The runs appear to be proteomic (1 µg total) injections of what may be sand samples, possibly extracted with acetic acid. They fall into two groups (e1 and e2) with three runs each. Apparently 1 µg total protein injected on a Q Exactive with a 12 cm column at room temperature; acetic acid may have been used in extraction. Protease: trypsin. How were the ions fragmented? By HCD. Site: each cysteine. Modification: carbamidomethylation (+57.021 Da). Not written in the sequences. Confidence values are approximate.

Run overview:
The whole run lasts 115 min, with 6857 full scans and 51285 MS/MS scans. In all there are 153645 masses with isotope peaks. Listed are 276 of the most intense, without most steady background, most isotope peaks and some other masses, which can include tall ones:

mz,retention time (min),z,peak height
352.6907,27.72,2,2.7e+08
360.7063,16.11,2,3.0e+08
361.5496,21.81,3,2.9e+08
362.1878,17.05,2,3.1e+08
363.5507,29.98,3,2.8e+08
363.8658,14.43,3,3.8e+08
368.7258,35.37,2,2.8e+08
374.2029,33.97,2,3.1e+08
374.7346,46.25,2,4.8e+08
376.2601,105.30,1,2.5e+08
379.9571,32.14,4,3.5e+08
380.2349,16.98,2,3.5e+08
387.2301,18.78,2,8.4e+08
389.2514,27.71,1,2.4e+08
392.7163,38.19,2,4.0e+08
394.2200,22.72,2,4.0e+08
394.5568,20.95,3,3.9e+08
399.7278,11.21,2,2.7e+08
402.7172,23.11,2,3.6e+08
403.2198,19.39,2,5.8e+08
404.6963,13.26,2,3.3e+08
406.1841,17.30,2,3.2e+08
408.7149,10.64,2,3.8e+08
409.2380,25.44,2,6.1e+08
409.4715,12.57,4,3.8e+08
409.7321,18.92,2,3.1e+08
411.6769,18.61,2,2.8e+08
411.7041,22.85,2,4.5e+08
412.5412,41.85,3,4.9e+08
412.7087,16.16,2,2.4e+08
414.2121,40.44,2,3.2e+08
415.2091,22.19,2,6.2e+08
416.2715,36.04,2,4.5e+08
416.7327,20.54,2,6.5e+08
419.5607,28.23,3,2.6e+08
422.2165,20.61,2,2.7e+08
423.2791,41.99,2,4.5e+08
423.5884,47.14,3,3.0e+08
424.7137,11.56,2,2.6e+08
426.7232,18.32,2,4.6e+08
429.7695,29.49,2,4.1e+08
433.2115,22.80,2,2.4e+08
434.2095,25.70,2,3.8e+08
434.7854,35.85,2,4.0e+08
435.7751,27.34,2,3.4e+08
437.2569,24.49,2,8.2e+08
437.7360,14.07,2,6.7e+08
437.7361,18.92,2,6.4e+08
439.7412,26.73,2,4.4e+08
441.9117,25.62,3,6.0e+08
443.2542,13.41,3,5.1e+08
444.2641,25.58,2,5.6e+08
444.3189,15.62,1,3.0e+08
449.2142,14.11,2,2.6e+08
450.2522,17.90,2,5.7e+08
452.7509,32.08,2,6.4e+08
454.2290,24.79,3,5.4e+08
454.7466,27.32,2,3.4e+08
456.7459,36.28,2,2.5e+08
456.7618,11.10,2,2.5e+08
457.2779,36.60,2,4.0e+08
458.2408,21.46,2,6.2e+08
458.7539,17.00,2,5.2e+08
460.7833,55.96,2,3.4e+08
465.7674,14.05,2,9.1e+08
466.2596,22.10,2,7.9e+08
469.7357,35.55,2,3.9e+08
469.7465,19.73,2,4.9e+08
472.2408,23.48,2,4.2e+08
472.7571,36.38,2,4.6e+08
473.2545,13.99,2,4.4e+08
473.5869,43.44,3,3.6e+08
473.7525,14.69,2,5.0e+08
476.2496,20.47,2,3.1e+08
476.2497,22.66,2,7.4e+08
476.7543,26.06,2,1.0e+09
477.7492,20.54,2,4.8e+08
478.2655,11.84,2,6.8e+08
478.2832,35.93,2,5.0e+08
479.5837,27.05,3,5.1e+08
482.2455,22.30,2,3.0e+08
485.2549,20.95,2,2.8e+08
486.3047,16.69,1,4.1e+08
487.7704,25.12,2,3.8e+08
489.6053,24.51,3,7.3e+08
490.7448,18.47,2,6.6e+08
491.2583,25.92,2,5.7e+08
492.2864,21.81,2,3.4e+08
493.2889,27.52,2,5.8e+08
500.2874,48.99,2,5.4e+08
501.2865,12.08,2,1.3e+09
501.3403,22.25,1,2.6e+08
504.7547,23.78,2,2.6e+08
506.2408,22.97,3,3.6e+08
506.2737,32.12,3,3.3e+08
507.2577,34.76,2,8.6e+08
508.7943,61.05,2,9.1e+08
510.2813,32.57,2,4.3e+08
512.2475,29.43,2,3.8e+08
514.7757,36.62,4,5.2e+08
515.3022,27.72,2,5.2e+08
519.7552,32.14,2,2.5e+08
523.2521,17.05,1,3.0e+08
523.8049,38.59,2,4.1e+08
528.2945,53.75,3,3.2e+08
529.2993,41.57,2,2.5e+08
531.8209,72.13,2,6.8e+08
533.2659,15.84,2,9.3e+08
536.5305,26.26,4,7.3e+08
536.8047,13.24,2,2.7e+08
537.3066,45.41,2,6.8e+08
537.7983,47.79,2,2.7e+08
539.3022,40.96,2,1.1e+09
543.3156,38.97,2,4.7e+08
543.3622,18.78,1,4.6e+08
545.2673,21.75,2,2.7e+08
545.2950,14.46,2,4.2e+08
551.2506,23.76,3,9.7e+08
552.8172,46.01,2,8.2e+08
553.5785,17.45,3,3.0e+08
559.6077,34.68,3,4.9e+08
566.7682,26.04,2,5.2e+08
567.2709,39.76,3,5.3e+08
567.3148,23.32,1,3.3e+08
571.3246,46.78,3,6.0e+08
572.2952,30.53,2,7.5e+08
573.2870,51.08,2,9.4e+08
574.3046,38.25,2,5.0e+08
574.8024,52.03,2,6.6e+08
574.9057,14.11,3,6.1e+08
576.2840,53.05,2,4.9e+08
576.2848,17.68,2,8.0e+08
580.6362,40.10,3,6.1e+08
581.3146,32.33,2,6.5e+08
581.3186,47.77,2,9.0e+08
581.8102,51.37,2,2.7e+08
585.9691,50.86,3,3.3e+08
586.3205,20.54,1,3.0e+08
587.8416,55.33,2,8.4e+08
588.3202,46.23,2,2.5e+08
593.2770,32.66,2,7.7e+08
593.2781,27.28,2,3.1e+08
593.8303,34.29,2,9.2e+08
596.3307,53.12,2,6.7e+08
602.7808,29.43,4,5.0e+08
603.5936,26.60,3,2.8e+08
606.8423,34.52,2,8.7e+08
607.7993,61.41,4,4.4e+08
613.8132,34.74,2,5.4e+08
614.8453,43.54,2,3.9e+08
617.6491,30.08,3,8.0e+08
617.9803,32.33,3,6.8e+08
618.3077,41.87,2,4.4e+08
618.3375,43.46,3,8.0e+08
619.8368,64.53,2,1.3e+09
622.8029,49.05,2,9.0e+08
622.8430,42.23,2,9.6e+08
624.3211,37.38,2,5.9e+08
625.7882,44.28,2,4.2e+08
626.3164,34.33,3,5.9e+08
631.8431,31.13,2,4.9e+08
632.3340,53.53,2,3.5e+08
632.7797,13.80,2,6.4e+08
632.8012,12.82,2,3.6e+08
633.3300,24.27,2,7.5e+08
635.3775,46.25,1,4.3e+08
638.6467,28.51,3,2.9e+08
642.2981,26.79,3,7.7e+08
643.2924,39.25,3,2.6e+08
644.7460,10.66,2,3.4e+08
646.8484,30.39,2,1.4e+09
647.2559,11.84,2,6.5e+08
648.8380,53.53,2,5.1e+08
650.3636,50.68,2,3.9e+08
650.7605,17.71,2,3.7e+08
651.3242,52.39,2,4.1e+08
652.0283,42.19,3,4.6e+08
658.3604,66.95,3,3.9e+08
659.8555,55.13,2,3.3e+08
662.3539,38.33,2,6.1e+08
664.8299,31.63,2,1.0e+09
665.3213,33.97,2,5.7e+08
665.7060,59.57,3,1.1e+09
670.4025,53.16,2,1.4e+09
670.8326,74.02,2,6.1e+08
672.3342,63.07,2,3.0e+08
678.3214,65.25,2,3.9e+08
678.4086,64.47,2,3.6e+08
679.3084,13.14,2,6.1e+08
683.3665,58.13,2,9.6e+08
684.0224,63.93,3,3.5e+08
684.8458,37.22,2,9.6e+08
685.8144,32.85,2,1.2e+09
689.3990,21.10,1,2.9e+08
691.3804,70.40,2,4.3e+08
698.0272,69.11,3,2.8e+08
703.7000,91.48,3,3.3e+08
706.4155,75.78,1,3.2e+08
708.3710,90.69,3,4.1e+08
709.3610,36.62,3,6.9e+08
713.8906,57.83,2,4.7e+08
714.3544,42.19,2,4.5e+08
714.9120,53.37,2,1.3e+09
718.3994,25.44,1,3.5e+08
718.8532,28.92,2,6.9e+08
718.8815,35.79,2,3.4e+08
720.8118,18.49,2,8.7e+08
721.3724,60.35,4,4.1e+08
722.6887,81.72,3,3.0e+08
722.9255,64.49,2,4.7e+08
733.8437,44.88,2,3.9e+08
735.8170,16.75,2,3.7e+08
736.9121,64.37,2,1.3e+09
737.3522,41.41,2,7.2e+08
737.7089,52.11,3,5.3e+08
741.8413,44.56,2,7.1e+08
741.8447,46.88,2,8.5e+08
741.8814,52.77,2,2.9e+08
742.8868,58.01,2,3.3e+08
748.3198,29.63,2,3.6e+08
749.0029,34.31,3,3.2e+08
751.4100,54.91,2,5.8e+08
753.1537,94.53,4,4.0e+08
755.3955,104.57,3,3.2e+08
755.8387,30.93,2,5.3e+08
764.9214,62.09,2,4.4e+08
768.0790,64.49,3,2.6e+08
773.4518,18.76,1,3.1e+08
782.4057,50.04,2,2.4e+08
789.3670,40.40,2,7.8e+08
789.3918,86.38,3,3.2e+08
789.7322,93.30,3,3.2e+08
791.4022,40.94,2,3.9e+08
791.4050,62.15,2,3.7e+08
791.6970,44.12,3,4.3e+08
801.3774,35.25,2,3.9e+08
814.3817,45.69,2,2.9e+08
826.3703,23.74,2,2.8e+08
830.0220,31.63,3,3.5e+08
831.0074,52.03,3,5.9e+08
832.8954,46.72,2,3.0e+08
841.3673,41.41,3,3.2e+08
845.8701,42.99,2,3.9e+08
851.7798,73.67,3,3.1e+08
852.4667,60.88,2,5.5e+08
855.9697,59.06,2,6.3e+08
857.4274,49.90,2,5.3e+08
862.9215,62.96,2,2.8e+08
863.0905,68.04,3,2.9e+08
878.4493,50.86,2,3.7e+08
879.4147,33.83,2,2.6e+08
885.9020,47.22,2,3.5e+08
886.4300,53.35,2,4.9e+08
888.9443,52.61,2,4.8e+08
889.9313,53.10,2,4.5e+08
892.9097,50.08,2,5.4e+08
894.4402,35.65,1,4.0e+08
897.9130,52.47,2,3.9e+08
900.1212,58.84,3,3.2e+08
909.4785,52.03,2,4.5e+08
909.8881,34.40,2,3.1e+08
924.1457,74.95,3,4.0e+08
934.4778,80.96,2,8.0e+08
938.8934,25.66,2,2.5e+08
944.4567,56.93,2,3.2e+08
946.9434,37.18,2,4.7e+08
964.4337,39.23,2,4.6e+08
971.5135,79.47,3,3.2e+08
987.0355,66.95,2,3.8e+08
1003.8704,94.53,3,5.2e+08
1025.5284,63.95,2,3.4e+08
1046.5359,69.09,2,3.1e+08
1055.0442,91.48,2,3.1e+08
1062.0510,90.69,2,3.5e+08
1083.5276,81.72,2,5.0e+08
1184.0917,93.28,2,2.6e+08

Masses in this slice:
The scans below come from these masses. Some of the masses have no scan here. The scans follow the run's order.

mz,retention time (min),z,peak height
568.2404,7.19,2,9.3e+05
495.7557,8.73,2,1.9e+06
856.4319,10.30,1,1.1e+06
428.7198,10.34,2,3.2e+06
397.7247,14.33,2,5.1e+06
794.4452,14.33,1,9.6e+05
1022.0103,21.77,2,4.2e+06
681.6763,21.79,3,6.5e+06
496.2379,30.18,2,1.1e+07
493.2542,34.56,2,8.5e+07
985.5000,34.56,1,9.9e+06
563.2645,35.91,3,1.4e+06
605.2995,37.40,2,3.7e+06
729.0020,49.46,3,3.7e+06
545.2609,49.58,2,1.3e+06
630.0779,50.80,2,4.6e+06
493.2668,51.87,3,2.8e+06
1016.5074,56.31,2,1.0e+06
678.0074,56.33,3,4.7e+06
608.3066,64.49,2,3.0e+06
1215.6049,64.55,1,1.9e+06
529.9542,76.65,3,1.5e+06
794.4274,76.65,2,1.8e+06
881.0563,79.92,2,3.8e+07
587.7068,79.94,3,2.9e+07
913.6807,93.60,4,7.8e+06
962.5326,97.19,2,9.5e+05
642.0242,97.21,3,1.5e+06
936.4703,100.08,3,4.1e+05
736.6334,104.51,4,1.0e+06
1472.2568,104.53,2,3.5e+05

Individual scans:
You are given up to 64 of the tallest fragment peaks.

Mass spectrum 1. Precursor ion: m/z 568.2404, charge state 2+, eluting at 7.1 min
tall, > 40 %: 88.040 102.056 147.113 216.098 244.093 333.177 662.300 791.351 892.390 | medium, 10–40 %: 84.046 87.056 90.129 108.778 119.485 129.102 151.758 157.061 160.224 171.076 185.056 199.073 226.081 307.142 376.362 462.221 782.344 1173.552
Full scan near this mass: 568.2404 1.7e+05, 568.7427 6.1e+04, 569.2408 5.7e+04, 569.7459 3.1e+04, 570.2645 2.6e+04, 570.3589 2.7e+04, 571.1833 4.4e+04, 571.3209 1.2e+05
Ions assigned: y1 = 147.113, y3 = 333.177, y4 = 462.221, y6 = 662.300, y8 = 892.390, b2 = 244.093, y1-H2O = 129.102, b2-H2O = 226.081, a1 = 87.056, a2 = 216.098, imm(E-H2O) = 84.046, imm(D) = 88.040, imm(E) = 102.056
Ranking:
1) NETEAEEADK: very high

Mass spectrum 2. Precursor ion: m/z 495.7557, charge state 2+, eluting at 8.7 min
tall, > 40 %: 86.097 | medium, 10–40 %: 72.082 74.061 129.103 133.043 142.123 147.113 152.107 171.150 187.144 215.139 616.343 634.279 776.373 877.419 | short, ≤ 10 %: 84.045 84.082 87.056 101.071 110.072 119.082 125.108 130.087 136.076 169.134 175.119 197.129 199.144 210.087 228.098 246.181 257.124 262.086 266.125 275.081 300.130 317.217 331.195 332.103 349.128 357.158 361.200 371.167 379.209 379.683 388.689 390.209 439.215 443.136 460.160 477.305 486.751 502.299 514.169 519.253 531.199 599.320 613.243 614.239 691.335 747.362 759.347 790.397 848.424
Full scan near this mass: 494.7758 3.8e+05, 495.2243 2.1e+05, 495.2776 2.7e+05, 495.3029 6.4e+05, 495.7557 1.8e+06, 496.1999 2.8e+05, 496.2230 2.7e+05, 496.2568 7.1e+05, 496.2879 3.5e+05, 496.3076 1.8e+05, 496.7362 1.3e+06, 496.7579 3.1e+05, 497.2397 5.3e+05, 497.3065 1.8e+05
Ions assigned: y1 = 147.113, y2 = 246.181, y3 = 317.217, y5 = 502.299, y6 = 616.343, y7 = 776.373, y7(2+) = 388.689, y8 = 877.419, y8(2+) = 439.215, b2 = 215.139, y1-H2O = 129.103, y1-NH3 = 130.087, y6-NH3 = 599.320, y7-NH3 = 759.347, b2-H2O = 197.129, b3-H2O = 357.158, a2 = 187.144, parent-H2O(2+) = 486.751, internal GQA = 257.124, internal TC = 262.086, internal CN = 275.081, internal NGQ = 300.130, internal CNG = 332.103, internal NGQA = 371.167, internal CNGQ = 460.160, imm(V) = 72.082, imm(T) = 74.061, imm(Q-NH3) = 84.045, imm(K-NH3) = 84.082, imm(L/I) = 86.097, imm(N) = 87.056, imm(Q) = 101.071, imm(C(cam)) = 133.043
Ranking:
1) LTCNGQAVK: very high
Probably mixed in: GSTIDESQR/2 at m/z 496.74, with y1 = 175.119, y3 = 390.209, y4 = 519.253, y5 = 634.279, y6 = 747.362

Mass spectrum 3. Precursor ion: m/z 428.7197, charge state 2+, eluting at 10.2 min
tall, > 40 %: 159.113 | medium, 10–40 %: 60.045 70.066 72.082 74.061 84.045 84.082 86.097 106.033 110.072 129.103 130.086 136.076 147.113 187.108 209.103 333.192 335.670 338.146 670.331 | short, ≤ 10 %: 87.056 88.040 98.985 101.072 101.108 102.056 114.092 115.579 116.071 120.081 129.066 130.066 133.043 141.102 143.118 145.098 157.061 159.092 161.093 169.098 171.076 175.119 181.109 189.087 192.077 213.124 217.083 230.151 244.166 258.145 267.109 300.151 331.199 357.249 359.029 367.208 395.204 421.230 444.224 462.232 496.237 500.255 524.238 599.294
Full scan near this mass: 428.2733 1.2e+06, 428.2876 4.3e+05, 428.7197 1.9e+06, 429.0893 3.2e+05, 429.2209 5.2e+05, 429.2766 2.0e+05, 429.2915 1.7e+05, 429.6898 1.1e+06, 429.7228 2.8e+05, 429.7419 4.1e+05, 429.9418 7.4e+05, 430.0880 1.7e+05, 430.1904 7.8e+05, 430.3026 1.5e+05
Ions assigned: y1 = 147.113, y2 = 333.192, y3 = 462.232, y4 = 599.294, y4(2+) = 300.151, y5 = 670.331, y5(2+) = 335.670, b2 = 187.108, b3 = 258.145, b4 = 395.204, y1-H2O = 129.103, y1-NH3 = 130.086, y3-H2O = 444.224, b2-H2O = 169.098, a1 = 60.045, a2 = 159.113, a3 = 230.151, a4 = 367.208, internal AH-CO = 181.109, internal AH = 209.103, internal HE = 267.109, internal AHE = 338.146, imm(V) = 72.082, imm(E-H2O) = 84.045, imm(K-NH3) = 84.082, imm(K) = 101.108, imm(E) = 102.056, imm(H) = 110.072, imm(W) = 159.092
Ranking:
1) SVAHEWK: very high

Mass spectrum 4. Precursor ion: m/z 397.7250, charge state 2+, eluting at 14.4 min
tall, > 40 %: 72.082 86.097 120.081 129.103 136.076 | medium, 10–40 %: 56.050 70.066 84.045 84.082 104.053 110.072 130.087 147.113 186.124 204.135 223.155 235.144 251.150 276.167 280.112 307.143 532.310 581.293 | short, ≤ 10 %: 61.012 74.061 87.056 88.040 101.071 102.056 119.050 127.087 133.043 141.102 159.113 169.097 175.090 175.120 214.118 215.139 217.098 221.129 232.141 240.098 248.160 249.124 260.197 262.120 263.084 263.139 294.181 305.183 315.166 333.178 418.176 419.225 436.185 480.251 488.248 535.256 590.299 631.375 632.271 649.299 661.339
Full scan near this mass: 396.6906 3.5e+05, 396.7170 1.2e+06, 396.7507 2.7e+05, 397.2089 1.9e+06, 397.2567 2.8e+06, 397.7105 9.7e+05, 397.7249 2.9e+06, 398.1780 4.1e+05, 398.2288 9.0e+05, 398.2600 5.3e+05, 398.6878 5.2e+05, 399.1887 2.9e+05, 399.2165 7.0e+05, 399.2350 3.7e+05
Ions assigned: y1 = 147.113, y2 = 248.160, y3 = 305.183, y4 = 419.225, y5 = 532.310, y6 = 631.375, b2 = 263.139, y1-H2O = 129.103, y1-NH3 = 130.087, a2 = 235.144, imm(V) = 72.082, imm(T) = 74.061, imm(K-NH3) = 84.082, imm(L/I) = 86.097, imm(N) = 87.056, imm(Y) = 136.076
Ranking:
1) YVLNGTK: very high

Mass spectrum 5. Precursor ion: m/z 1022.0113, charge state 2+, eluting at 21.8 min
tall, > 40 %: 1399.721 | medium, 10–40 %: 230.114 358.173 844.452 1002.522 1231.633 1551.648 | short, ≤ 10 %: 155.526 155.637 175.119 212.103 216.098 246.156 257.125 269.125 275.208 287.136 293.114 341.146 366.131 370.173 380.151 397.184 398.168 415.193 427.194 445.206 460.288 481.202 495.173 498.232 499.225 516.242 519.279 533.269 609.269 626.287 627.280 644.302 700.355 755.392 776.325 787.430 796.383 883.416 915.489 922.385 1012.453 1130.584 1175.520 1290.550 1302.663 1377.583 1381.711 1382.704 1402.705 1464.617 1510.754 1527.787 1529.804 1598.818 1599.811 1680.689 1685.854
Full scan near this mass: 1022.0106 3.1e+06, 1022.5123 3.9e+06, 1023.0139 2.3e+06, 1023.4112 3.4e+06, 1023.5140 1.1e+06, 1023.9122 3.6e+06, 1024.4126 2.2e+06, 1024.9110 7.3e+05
Ions assigned: y1 = 175.119, y2 = 246.156, y4 = 460.288, y7 = 787.430, y8 = 844.452, y9 = 915.489, y10 = 1002.522, y11 = 1130.584, y12 = 1231.633, y13 = 1302.663, y14 = 1399.721, y14(2+) = 700.355, y15 = 1527.787, y16 = 1598.818, y17 = 1685.854, b2 = 230.114, b3 = 358.173, b4 = 445.206, b5 = 516.242, b6 = 644.302, y14-H2O = 1381.711, y14-NH3 = 1382.704, y15-NH3 = 1510.754, y15-H2O(2+) = 755.392, b2-H2O = 212.103, b3-NH3 = 341.146, b4-H2O = 427.194, b5-H2O = 498.232, b6-H2O = 626.287, b6-NH3 = 627.280, internal QS = 216.098, internal QQ = 257.125, internal QSA-H2O = 269.125, internal QSA = 287.136, internal QQSA = 415.193, y16 M+1 = 1599.811
Ranking:
1) TQQSAQPATQSAGPTETLAR: very high

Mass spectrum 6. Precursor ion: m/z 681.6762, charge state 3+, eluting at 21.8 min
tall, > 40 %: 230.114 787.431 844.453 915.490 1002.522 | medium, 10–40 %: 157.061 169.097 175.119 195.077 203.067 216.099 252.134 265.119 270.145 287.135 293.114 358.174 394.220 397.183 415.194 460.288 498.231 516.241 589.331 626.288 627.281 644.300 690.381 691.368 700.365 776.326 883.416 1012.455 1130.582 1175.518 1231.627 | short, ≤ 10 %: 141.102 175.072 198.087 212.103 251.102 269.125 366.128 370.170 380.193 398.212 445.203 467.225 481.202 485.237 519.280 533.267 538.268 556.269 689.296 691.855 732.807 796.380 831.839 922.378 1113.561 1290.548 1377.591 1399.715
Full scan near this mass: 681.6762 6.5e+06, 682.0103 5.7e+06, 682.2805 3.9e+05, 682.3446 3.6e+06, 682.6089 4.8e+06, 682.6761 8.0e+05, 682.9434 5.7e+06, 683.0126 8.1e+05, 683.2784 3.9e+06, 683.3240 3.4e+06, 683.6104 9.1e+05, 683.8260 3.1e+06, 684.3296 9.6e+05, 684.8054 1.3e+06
The same neutral mass as scan 5, at another charge and at about the same time. Shared peaks include that scan's y7, y8, y9, y10, y11, y12, y14 and y14(2+).
Ions assigned: y1 = 175.119, y4 = 460.288, y5 = 589.331, y6 = 690.381, y7 = 787.431, y7(2+) = 394.220, y8 = 844.453, y9 = 915.490, y10 = 1002.522, y11 = 1130.582, y12 = 1231.627, y14 = 1399.715, y14(2+) = 700.365, b2 = 230.114, b3 = 358.174, b4 = 445.203, b5 = 516.241, b6 = 644.300, y11-NH3 = 1113.561, y14-NH3(2+) = 691.855, b2-H2O = 212.103, b5-H2O = 498.231, b6-H2O = 626.288, internal PA-CO = 141.102, internal PA = 169.097, internal QS-H2O = 198.087, internal QS = 216.099, internal PAT-H2O = 252.134, internal QSA-H2O = 269.125, internal PAT = 270.145, internal QSA = 287.135, internal QQSA = 415.194, internal PATQS = 485.237, internal PATQSA = 556.269
Ranking:
1) TQQSAQPATQSAGPTETLAR: very high

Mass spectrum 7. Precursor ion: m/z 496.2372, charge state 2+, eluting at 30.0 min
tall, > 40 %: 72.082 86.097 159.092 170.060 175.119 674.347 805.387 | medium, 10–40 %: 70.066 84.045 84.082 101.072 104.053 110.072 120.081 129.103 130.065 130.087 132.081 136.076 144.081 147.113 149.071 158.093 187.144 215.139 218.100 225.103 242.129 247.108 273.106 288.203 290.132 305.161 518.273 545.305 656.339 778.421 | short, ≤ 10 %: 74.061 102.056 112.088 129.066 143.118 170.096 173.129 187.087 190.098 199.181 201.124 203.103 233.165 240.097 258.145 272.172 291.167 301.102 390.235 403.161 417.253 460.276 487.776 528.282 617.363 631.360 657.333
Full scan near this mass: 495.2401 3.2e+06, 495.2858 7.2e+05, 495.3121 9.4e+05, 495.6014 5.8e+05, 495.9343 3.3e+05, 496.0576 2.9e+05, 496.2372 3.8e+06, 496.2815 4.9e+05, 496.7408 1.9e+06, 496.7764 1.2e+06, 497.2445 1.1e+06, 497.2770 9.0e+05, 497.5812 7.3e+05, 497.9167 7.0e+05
Ions assigned: y1 = 175.119, y2 = 288.203, y4 = 545.305, y5 = 674.347, y6 = 805.387, y1-NH3 = 158.093, y4-NH3 = 528.282, y5-H2O = 656.339, a2 = 290.132, imm(E-H2O) = 84.045, imm(L/I) = 86.097, imm(Q) = 101.072, imm(E) = 102.056, imm(M) = 104.053, imm(R-NH3) = 112.088, imm(W) = 159.092
Ranking:
1) WMEQEIR: very high

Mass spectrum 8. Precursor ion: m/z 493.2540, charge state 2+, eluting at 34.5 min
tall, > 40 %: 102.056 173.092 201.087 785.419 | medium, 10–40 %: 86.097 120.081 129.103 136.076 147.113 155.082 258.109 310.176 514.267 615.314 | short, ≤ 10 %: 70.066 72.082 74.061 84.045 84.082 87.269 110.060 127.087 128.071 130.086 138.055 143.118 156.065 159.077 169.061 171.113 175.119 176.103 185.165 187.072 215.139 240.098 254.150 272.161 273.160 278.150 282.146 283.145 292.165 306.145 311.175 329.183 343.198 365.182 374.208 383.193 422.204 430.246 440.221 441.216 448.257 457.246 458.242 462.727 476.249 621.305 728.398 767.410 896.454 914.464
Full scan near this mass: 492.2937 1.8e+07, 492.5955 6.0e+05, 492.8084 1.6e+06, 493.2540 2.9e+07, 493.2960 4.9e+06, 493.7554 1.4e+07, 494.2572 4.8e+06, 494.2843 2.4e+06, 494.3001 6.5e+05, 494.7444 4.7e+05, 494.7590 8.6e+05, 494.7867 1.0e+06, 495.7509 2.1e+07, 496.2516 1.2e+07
Ions assigned: y1 = 147.113, y2 = 310.176, y3 = 457.246, y4 = 514.267, y5 = 615.314, y6 = 728.398, y7 = 785.419, y8 = 914.464, b2 = 201.087, b3 = 258.109, y1-H2O = 129.103, y1-NH3 = 130.086, y2-H2O = 292.165, y3-NH3 = 440.221, y7-H2O = 767.410, y8-H2O = 896.454, b3-H2O = 240.098, a2 = 173.092, internal GL-CO = 143.118, internal TG = 159.077, internal EG-H2O = 169.061, internal GL = 171.113, internal EG = 187.072, internal LT = 215.139, internal GLT-H2O = 254.150, internal GLT = 272.161, internal TGF = 306.145, internal GLTG = 329.183, imm(T) = 74.061, imm(E-H2O) = 84.045, imm(K-NH3) = 84.082, imm(L/I) = 86.097, imm(E) = 102.056, imm(F) = 120.081, imm(Y) = 136.076
Ranking:
1) AEGLTGFYK: very high

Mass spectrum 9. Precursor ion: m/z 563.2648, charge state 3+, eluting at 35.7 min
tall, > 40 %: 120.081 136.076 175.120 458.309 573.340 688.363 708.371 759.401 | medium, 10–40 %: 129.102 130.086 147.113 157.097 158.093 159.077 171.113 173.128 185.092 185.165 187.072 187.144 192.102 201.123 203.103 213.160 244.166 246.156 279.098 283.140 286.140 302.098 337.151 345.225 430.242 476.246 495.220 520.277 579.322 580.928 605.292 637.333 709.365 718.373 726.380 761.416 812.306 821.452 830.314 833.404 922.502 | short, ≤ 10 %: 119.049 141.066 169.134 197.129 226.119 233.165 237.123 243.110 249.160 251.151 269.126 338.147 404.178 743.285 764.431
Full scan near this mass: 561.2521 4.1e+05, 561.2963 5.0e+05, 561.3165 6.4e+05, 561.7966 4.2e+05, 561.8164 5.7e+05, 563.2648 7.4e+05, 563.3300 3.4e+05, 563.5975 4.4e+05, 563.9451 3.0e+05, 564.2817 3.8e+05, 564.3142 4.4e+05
Ions assigned: y1 = 175.120, y2 = 246.156, y3 = 345.225, y4 = 458.309, y5 = 573.340, y6 = 688.363, y7 = 759.401, b7 = 743.285, b8 = 830.314, y1-NH3 = 158.093, b3-H2O = 337.151, b5-H2O = 495.220, b8-H2O = 812.306, internal PQG = 283.140, internal VAD = 286.140, internal ADD = 302.098
Ranking:
1) EPQGTDDSVADDIVAR: very high

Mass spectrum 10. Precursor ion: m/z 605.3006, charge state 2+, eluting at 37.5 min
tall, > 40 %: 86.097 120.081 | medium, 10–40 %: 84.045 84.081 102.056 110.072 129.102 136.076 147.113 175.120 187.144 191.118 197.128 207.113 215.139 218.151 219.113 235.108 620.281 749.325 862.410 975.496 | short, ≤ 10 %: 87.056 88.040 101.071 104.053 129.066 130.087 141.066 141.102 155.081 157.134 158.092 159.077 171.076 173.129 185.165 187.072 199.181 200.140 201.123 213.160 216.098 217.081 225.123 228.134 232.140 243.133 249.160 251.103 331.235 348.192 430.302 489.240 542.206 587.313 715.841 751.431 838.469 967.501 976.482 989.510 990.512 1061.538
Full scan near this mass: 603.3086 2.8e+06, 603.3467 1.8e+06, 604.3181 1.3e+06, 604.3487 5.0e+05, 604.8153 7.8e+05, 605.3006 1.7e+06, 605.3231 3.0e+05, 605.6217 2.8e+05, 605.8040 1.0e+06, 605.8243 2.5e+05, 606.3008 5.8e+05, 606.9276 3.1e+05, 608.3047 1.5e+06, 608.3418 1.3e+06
Ions assigned: y1 = 175.120, y2 = 232.140, y4 = 489.240, y5 = 620.281, y6 = 749.325, y7 = 862.410, y8 = 975.496, b2 = 235.108, b3 = 348.192, y1-NH3 = 158.092, a2 = 207.113, imm(E-H2O) = 84.045, imm(L/I) = 86.097, imm(Q) = 101.071, imm(E) = 102.056, imm(M) = 104.053, imm(Y) = 136.076
Ranking:
1) AYIIEMQEGR: very high

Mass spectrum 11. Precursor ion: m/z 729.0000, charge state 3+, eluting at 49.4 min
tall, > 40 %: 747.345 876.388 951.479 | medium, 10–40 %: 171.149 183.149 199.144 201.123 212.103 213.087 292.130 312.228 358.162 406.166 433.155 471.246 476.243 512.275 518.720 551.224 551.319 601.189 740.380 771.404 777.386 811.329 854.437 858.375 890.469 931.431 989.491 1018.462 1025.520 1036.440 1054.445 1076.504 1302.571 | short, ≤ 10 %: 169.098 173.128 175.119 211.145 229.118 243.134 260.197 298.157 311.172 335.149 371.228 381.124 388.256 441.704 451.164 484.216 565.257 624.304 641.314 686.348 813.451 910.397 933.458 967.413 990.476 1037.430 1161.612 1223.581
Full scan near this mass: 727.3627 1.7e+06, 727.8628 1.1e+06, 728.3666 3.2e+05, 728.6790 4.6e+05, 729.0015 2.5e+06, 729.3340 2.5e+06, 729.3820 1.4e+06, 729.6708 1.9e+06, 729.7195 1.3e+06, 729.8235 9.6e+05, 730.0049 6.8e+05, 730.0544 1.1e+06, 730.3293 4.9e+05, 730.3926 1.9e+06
Ions assigned: y2 = 260.197, y3 = 388.256, y4 = 551.319, y6 = 771.404, y7 = 931.431, y8 = 1018.462, b2 = 211.145, b5 = 565.257, b7 = 811.329, b7(2+) = 406.166, b8 = 910.397, b9 = 967.413, b9(2+) = 484.216, b10 = 1054.445, y3-NH3 = 371.228, b10-H2O = 1036.440, b10-H2O(2+) = 518.720, a2 = 183.149, internal CGY = 381.124
Ranking:
1) PIGCHMDVGSLSCGYYQIK: very high

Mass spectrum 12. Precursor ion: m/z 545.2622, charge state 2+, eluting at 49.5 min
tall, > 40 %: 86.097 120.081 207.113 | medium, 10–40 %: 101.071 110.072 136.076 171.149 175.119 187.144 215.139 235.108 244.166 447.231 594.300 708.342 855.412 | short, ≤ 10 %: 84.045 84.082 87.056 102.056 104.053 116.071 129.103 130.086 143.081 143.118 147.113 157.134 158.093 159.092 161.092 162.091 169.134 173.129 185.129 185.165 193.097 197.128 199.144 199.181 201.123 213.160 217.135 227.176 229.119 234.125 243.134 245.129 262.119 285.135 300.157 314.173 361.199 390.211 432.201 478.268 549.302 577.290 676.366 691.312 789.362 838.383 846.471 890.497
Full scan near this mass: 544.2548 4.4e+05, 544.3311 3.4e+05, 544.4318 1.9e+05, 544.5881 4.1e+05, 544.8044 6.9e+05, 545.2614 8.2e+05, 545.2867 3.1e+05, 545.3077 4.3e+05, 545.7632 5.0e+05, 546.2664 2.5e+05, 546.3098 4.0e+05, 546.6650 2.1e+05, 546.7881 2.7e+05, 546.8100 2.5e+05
Ions assigned: y1 = 175.119, y3 = 390.211, y4 = 447.231, y5 = 594.300, y6 = 708.342, y7 = 855.412, b2 = 235.108, y1-NH3 = 158.093, y6-NH3 = 691.312, y7-NH3 = 838.383, a2 = 207.113, imm(Q-NH3) = 84.045, imm(N) = 87.056, imm(Q) = 101.071, imm(F) = 120.081
Ranking:
1) SFFNFGSQR: very high
Probably mixed in: VVDLLAPYAK/2 at m/z 544.82, with y1 = 147.113, b2 = 199.144, b3 = 314.173, y4 = 478.268, y5 = 549.302, y8 = 890.497

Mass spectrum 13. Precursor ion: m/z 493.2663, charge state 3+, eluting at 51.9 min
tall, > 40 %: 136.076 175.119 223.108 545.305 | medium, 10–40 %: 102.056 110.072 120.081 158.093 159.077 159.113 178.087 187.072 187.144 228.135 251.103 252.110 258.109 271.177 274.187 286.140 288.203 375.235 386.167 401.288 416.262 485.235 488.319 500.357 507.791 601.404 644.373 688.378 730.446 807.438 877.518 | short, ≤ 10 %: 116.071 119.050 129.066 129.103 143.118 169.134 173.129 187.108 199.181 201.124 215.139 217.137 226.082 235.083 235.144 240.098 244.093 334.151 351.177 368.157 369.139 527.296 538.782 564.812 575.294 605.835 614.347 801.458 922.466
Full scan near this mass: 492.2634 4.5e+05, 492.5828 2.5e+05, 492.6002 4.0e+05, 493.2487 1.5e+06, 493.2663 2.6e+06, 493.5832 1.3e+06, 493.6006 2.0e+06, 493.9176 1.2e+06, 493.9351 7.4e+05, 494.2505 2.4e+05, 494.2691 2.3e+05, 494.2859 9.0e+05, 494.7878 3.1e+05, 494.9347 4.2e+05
Ions assigned: y1 = 175.119, y2 = 288.203, y3 = 375.235, y4 = 488.319, y5 = 601.404, y6 = 730.446, y7 = 877.518, y8(2+) = 507.791, y9(2+) = 564.812, y10(2+) = 614.347, b2 = 251.103, y1-NH3 = 158.093, y2-NH3 = 271.177, y10-NH3(2+) = 605.835, a2 = 223.108, internal IS-CO = 173.129, internal IS = 201.124, internal NH = 252.110, internal VNH = 351.177, imm(E) = 102.056, imm(H) = 110.072, imm(F) = 120.081, imm(Y) = 136.076
Ranking:
1) SYVNHFELISLR: very high
Probably mixed in: DAVQAADYVEQLR/3 at m/z 493.25, with b2 = 187.072, b3 = 286.140, y3 = 416.262, b5 = 485.235, y4 = 545.305, y5 = 644.373, y6 = 807.438, y7 = 922.466

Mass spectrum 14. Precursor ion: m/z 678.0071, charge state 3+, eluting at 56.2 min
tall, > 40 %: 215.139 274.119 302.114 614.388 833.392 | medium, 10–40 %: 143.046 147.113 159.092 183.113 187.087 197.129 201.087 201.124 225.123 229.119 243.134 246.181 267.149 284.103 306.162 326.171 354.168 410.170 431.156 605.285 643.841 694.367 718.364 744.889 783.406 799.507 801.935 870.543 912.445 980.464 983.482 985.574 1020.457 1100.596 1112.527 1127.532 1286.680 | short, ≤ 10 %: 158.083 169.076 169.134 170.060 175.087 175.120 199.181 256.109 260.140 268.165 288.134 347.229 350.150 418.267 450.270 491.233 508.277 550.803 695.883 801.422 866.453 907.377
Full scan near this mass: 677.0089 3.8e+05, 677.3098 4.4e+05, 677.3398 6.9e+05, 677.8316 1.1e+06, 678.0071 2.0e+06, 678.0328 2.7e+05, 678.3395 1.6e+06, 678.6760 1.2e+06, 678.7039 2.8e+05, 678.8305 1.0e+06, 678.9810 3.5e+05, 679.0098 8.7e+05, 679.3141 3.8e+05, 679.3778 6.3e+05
Ions assigned: y1 = 147.113, y2 = 246.181, y3 = 347.229, y4 = 418.267, y6 = 614.388, y8 = 799.507, y9 = 870.543, y10 = 985.574, y11 = 1100.596, y11(2+) = 550.803, y12 = 1286.680, y12(2+) = 643.841, y13(2+) = 694.367, y14(2+) = 744.889, b2 = 302.114, b3 = 431.156, y4-NH3(2+) = 201.124, b2-H2O = 284.103, a2 = 274.119, internal PV-CO = 169.134, internal PV = 197.129, internal IT = 215.139, internal TW-CO = 260.140, internal PVA = 268.165, internal TW = 288.134, imm(W) = 159.092
Ranking:
1) DWEITTWDDAGKPVATVK: very high
Probably mixed in: EIEAEFQDFVK/2 at m/z 677.83, with b2 = 243.134, y4 = 508.277, y6 = 783.406, y7 = 912.445, y8 = 983.482, y9 = 1112.527

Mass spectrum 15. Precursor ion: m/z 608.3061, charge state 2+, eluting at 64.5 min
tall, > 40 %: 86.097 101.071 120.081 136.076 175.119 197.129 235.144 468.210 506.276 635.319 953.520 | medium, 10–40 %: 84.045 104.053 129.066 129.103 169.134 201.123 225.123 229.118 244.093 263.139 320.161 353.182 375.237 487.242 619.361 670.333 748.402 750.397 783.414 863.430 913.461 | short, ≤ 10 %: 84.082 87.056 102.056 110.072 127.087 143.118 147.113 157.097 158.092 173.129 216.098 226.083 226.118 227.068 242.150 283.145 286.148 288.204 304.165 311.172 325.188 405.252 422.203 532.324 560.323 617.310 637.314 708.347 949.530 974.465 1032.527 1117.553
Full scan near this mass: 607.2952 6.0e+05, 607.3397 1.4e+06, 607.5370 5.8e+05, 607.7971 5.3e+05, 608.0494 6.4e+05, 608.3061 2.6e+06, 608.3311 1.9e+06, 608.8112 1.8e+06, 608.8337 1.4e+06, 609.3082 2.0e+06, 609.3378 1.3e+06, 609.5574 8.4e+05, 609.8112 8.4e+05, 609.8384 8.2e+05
Ions assigned: y1 = 175.119, y2 = 288.204, y3 = 375.237, y4 = 506.276, y5 = 635.319, y6 = 748.402, y7 = 863.430, b2 = 225.123, b3 = 353.182, b4 = 468.210, y1-NH3 = 158.092, y5-H2O = 617.310, y8-NH3 = 974.465, y8-H2O(2+) = 487.242, a1 = 84.045, a2 = 197.129, a3 = 325.188, internal SL-CO = 173.129, internal SL = 201.123, internal QD-CO = 216.098, internal DL = 229.118, internal IQ = 242.150, internal QD = 244.093, imm(L/I) = 86.097, imm(Q) = 101.071, imm(E) = 102.056, imm(M) = 104.053
Ranking:
1) (pyro)-QIQDLEMSLR: very high
Probably mixed in: YVGILGYFQR/2 at m/z 608.33, with b2 = 263.139, b3 = 320.161, y5 = 670.333, y6 = 783.414, y8 = 953.520

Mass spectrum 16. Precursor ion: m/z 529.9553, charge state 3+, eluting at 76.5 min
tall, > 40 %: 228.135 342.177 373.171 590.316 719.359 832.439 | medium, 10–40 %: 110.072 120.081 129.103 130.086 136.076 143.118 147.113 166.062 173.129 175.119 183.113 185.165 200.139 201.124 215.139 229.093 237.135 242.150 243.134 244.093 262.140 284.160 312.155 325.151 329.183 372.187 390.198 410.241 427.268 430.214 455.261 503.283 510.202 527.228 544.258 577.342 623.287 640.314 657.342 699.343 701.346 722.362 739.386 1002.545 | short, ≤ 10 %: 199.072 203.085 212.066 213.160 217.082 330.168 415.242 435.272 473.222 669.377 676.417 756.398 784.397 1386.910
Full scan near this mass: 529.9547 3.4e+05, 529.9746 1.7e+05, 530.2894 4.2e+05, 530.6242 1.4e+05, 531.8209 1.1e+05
Ions assigned: y1 = 147.113, y2 = 262.140, y3 = 390.198, y4 = 503.283, y5 = 590.316, y6 = 719.359, y7 = 832.439, y9 = 1002.545, b2 = 228.135, b3 = 342.177, b4 = 455.261, b6 = 657.342, y1-H2O = 129.103, y1-NH3 = 130.086, y3-H2O = 372.187, y3-NH3 = 373.171, y6-H2O = 701.346, b3-NH3 = 325.151, b6-NH3 = 640.314, b7-NH3 = 739.386, a2 = 200.139, a4 = 427.268, internal SI-CO = 173.129, internal SI-H2O = 183.113, internal VI-CO = 185.165, internal ES-H2O = 199.072, internal SI = 201.124, internal MA = 203.085, internal VI = 213.160, internal IE-CO = 215.139, internal ES = 217.082, internal NN = 229.093, internal IQ = 242.150, internal IE = 243.134, internal QD = 244.093, internal IES-H2O = 312.155, internal SIQ = 329.183, internal IES = 330.168, internal NIMA = 430.214
Ranking:
1) LNNIMAVIESIQDK: very high

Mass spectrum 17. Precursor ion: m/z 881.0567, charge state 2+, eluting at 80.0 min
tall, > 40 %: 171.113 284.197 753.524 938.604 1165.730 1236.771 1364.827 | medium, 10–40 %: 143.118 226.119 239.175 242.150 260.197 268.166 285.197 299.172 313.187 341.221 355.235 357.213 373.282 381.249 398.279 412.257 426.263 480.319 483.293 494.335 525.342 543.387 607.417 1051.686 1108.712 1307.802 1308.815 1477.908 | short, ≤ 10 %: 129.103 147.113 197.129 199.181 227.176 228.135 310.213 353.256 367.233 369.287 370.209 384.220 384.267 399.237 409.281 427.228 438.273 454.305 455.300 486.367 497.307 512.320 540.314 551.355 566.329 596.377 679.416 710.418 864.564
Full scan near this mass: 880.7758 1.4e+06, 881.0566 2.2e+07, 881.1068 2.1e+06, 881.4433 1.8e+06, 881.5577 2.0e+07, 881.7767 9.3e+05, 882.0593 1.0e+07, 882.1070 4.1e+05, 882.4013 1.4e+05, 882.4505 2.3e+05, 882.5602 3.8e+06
Ions assigned: y1 = 147.113, y2 = 260.197, y3 = 373.282, y4 = 486.367, y5 = 543.387, y7 = 753.524, y9 = 938.604, y10 = 1051.686, y11 = 1108.712, y12 = 1165.730, y13 = 1236.771, y14 = 1307.802, y15 = 1364.827, y16 = 1477.908, b2 = 171.113, b3 = 284.197, b5 = 454.305, b6 = 525.342, b7 = 596.377, b9 = 710.418, y1-H2O = 129.103, y8-NH3 = 864.564, a2 = 143.118, internal LL-CO = 199.181, internal QP = 226.119, internal LL = 227.176, internal GGI = 228.135, internal LGA = 242.150, internal PLG = 268.166, internal IGQ = 299.172, internal LGAA = 313.187, internal ALLG = 355.235, internal PLGL = 381.249, internal PLGLL = 494.335, internal PLGLLL = 607.417, y14 M+1 = 1308.815
Ranking:
1) VALLGAAGGIGQPLGLLLK: very high

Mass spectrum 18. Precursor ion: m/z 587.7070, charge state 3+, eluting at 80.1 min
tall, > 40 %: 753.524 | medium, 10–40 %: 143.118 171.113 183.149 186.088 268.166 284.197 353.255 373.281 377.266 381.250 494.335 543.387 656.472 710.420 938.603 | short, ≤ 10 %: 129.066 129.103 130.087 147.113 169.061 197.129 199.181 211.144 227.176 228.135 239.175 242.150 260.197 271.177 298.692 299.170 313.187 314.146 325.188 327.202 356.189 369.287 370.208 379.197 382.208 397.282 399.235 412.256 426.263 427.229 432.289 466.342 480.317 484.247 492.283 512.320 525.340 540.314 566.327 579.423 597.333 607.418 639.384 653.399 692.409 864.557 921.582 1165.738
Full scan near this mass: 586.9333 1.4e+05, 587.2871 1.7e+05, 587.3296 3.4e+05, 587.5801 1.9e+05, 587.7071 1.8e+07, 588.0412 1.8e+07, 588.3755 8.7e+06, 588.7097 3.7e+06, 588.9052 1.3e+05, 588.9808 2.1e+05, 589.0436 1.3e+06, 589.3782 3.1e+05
The same neutral mass as scan 17, at another charge and at about the same time. Recurring here: that scan's b9, y1, y2, y3, y5, y7, y9 and y12.
Ions assigned: y1 = 147.113, y2 = 260.197, y3 = 373.281, y5 = 543.387, y6 = 656.472, y7 = 753.524, y7(2+) = 377.266, y9 = 938.603, y12 = 1165.738, b2 = 171.113, b3 = 284.197, b4 = 397.282, b6 = 525.340, b8 = 653.399, b9 = 710.420, y1-H2O = 129.103, y1-NH3 = 130.087, y8-NH3 = 864.557, y9-NH3 = 921.582, b9-H2O = 692.409, a2 = 143.118, a4 = 369.287, internal GA = 129.066, internal PL-CO = 183.149, internal GQ = 186.088, internal LL-CO = 199.181, internal PL = 211.144, internal LL = 227.176, internal GGI = 228.135, internal LGA = 242.150, internal PLG = 268.166, internal IGQ = 299.170, internal LGAA = 313.187, internal PLGL = 381.250, internal PLGLL = 494.335, internal PLGLLL = 607.418
Ranking:
1) VALLGAAGGIGQPLGLLLK: very high

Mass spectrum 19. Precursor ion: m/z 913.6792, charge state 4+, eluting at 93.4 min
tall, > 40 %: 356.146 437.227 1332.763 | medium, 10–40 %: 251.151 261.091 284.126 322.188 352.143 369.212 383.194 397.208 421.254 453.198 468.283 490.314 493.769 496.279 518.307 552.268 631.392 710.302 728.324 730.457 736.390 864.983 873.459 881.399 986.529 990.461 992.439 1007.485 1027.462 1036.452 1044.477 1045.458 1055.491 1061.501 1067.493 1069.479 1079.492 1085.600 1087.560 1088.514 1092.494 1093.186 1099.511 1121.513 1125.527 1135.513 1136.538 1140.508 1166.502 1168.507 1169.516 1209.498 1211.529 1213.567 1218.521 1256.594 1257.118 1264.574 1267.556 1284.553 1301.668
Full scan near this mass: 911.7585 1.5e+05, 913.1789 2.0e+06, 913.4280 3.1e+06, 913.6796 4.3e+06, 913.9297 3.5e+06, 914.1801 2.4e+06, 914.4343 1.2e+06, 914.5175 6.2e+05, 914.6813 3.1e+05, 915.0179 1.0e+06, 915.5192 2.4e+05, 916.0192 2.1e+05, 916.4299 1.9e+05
Ions assigned: none made
Ranking: not identified

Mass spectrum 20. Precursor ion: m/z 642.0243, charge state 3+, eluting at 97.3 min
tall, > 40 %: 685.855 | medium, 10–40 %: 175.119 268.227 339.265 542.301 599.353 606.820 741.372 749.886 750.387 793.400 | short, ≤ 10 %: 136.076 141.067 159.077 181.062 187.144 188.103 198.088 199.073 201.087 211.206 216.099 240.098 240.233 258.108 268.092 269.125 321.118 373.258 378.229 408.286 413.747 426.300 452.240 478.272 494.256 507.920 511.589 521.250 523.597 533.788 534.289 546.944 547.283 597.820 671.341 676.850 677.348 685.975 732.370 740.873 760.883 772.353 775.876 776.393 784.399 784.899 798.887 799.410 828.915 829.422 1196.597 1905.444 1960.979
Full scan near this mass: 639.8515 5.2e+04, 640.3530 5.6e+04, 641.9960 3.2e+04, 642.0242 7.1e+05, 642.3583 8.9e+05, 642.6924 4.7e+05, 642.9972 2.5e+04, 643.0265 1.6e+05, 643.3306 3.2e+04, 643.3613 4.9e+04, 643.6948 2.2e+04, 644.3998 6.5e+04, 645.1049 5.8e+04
Ions assigned: y1 = 175.119, y3 = 373.258, y5 = 599.353, y6(2+) = 378.229, y7(2+) = 413.747, y8(2+) = 478.272, y9(2+) = 542.301, y10(2+) = 606.820, y12(2+) = 685.855, y13(2+) = 749.886, y14(2+) = 793.400, y15(2+) = 828.915, b1 = 268.227, b2 = 339.265, b3 = 426.300, y9-NH3(2+) = 533.788, y10-H2O(2+) = 597.820, y12-H2O(2+) = 676.850, y12-NH3(2+) = 677.348, y13-H2O(2+) = 740.873, y13-NH3(2+) = 741.372, y14-H2O(2+) = 784.399, b3-H2O = 408.286, a1 = 240.233, internal AS-H2O = 141.067, internal AS = 159.077, internal SQ-CO = 188.103, internal SQ-H2O = 198.088, internal AE = 201.087, internal SQ = 216.099, internal EQ-H2O = 240.098, internal EQ = 258.108, y9-NH3(2+) M+1 = 534.289, y13(2+) M+1 = 750.387, y14-H2O(2+) M+1 = 784.899, y15(2+) M+1 = 829.422
Ranking:
1) (myr)-GASQSAEQEARPEVVR: high

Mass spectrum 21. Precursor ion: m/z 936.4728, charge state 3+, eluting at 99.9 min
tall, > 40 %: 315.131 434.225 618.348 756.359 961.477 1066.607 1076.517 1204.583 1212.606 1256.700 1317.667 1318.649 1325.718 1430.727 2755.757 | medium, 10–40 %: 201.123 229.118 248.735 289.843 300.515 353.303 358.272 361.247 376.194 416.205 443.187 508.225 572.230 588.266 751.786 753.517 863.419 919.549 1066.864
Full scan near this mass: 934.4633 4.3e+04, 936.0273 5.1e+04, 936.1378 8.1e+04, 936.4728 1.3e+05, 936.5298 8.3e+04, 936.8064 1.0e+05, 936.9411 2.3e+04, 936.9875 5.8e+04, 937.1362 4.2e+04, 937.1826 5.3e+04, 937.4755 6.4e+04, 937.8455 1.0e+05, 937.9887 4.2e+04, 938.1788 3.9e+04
Ions assigned: none made
Ranking: no confident match

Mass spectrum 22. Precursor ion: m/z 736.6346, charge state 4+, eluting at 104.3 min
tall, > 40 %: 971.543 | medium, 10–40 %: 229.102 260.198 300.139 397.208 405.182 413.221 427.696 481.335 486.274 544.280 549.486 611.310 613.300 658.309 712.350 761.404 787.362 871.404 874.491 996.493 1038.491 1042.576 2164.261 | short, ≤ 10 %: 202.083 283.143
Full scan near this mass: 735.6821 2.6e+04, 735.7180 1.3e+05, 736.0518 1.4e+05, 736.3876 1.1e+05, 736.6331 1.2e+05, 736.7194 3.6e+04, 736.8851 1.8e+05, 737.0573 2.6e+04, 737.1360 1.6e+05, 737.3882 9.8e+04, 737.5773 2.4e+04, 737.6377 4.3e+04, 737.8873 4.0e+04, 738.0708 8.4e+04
Ions assigned: y2 = 260.198, y7 = 761.404, y8 = 874.491, y9 = 971.543, y9(2+) = 486.274, y10 = 1042.576, b4 = 405.182, b8-H2O = 787.362, internal NS = 202.083, internal PM = 229.102, internal PMA = 300.139, internal APID = 397.208, internal IPMA = 413.221, internal PMALAE = 613.300
Ranking:
1) AFADALESIPMALAENSGLAPIDALSDLK: low

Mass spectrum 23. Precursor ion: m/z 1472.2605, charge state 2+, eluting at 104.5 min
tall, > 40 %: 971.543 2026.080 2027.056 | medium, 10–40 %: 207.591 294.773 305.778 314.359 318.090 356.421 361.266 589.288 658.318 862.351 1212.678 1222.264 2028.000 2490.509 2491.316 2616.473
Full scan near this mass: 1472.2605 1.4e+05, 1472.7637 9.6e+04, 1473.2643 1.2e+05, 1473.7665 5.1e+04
Ions assigned: y9 = 971.543, y12 = 1212.678, y20 = 2026.080, b6 = 589.288
Ranking:
1) AFADALESIPMALAENSGLAPIDALSDLK: low

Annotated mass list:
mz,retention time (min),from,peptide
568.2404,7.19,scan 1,NETEAEEADK
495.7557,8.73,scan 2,LTCNGQAVK
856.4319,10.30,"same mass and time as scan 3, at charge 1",SVAHEWK
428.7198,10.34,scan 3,SVAHEWK
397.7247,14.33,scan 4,YVLNGTK
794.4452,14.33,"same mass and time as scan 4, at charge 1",YVLNGTK
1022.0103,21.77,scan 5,TQQSAQPATQSAGPTETLAR
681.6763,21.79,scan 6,TQQSAQPATQSAGPTETLAR
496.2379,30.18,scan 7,WMEQEIR
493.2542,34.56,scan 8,AEGLTGFYK
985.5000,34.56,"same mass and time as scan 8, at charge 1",AEGLTGFYK
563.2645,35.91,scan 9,EPQGTDDSVADDIVAR
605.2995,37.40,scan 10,AYIIEMQEGR
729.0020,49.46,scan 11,PIGCHMDVGSLSCGYYQIK
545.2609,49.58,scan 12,SFFNFGSQR
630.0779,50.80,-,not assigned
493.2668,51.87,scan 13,SYVNHFELISLR
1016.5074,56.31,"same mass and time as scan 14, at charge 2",DWEITTWDDAGKPVATVK
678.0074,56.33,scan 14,DWEITTWDDAGKPVATVK
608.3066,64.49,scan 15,(pyro)-QIQDLEMSLR
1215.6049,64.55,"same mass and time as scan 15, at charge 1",(pyro)-QIQDLEMSLR
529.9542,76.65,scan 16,LNNIMAVIESIQDK
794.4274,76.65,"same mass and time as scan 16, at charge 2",LNNIMAVIESIQDK
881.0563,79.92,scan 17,VALLGAAGGIGQPLGLLLK
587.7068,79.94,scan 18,VALLGAAGGIGQPLGLLLK
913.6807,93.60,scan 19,not assigned
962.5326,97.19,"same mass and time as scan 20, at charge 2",(myr)-GASQSAEQEARPEVVR
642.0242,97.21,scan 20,(myr)-GASQSAEQEARPEVVR
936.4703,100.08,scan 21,not assigned
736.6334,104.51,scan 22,AFADALESIPMALAENSGLAPIDALSDLK (uncertain)
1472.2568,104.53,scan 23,AFADALESIPMALAENSGLAPIDALSDLK (uncertain)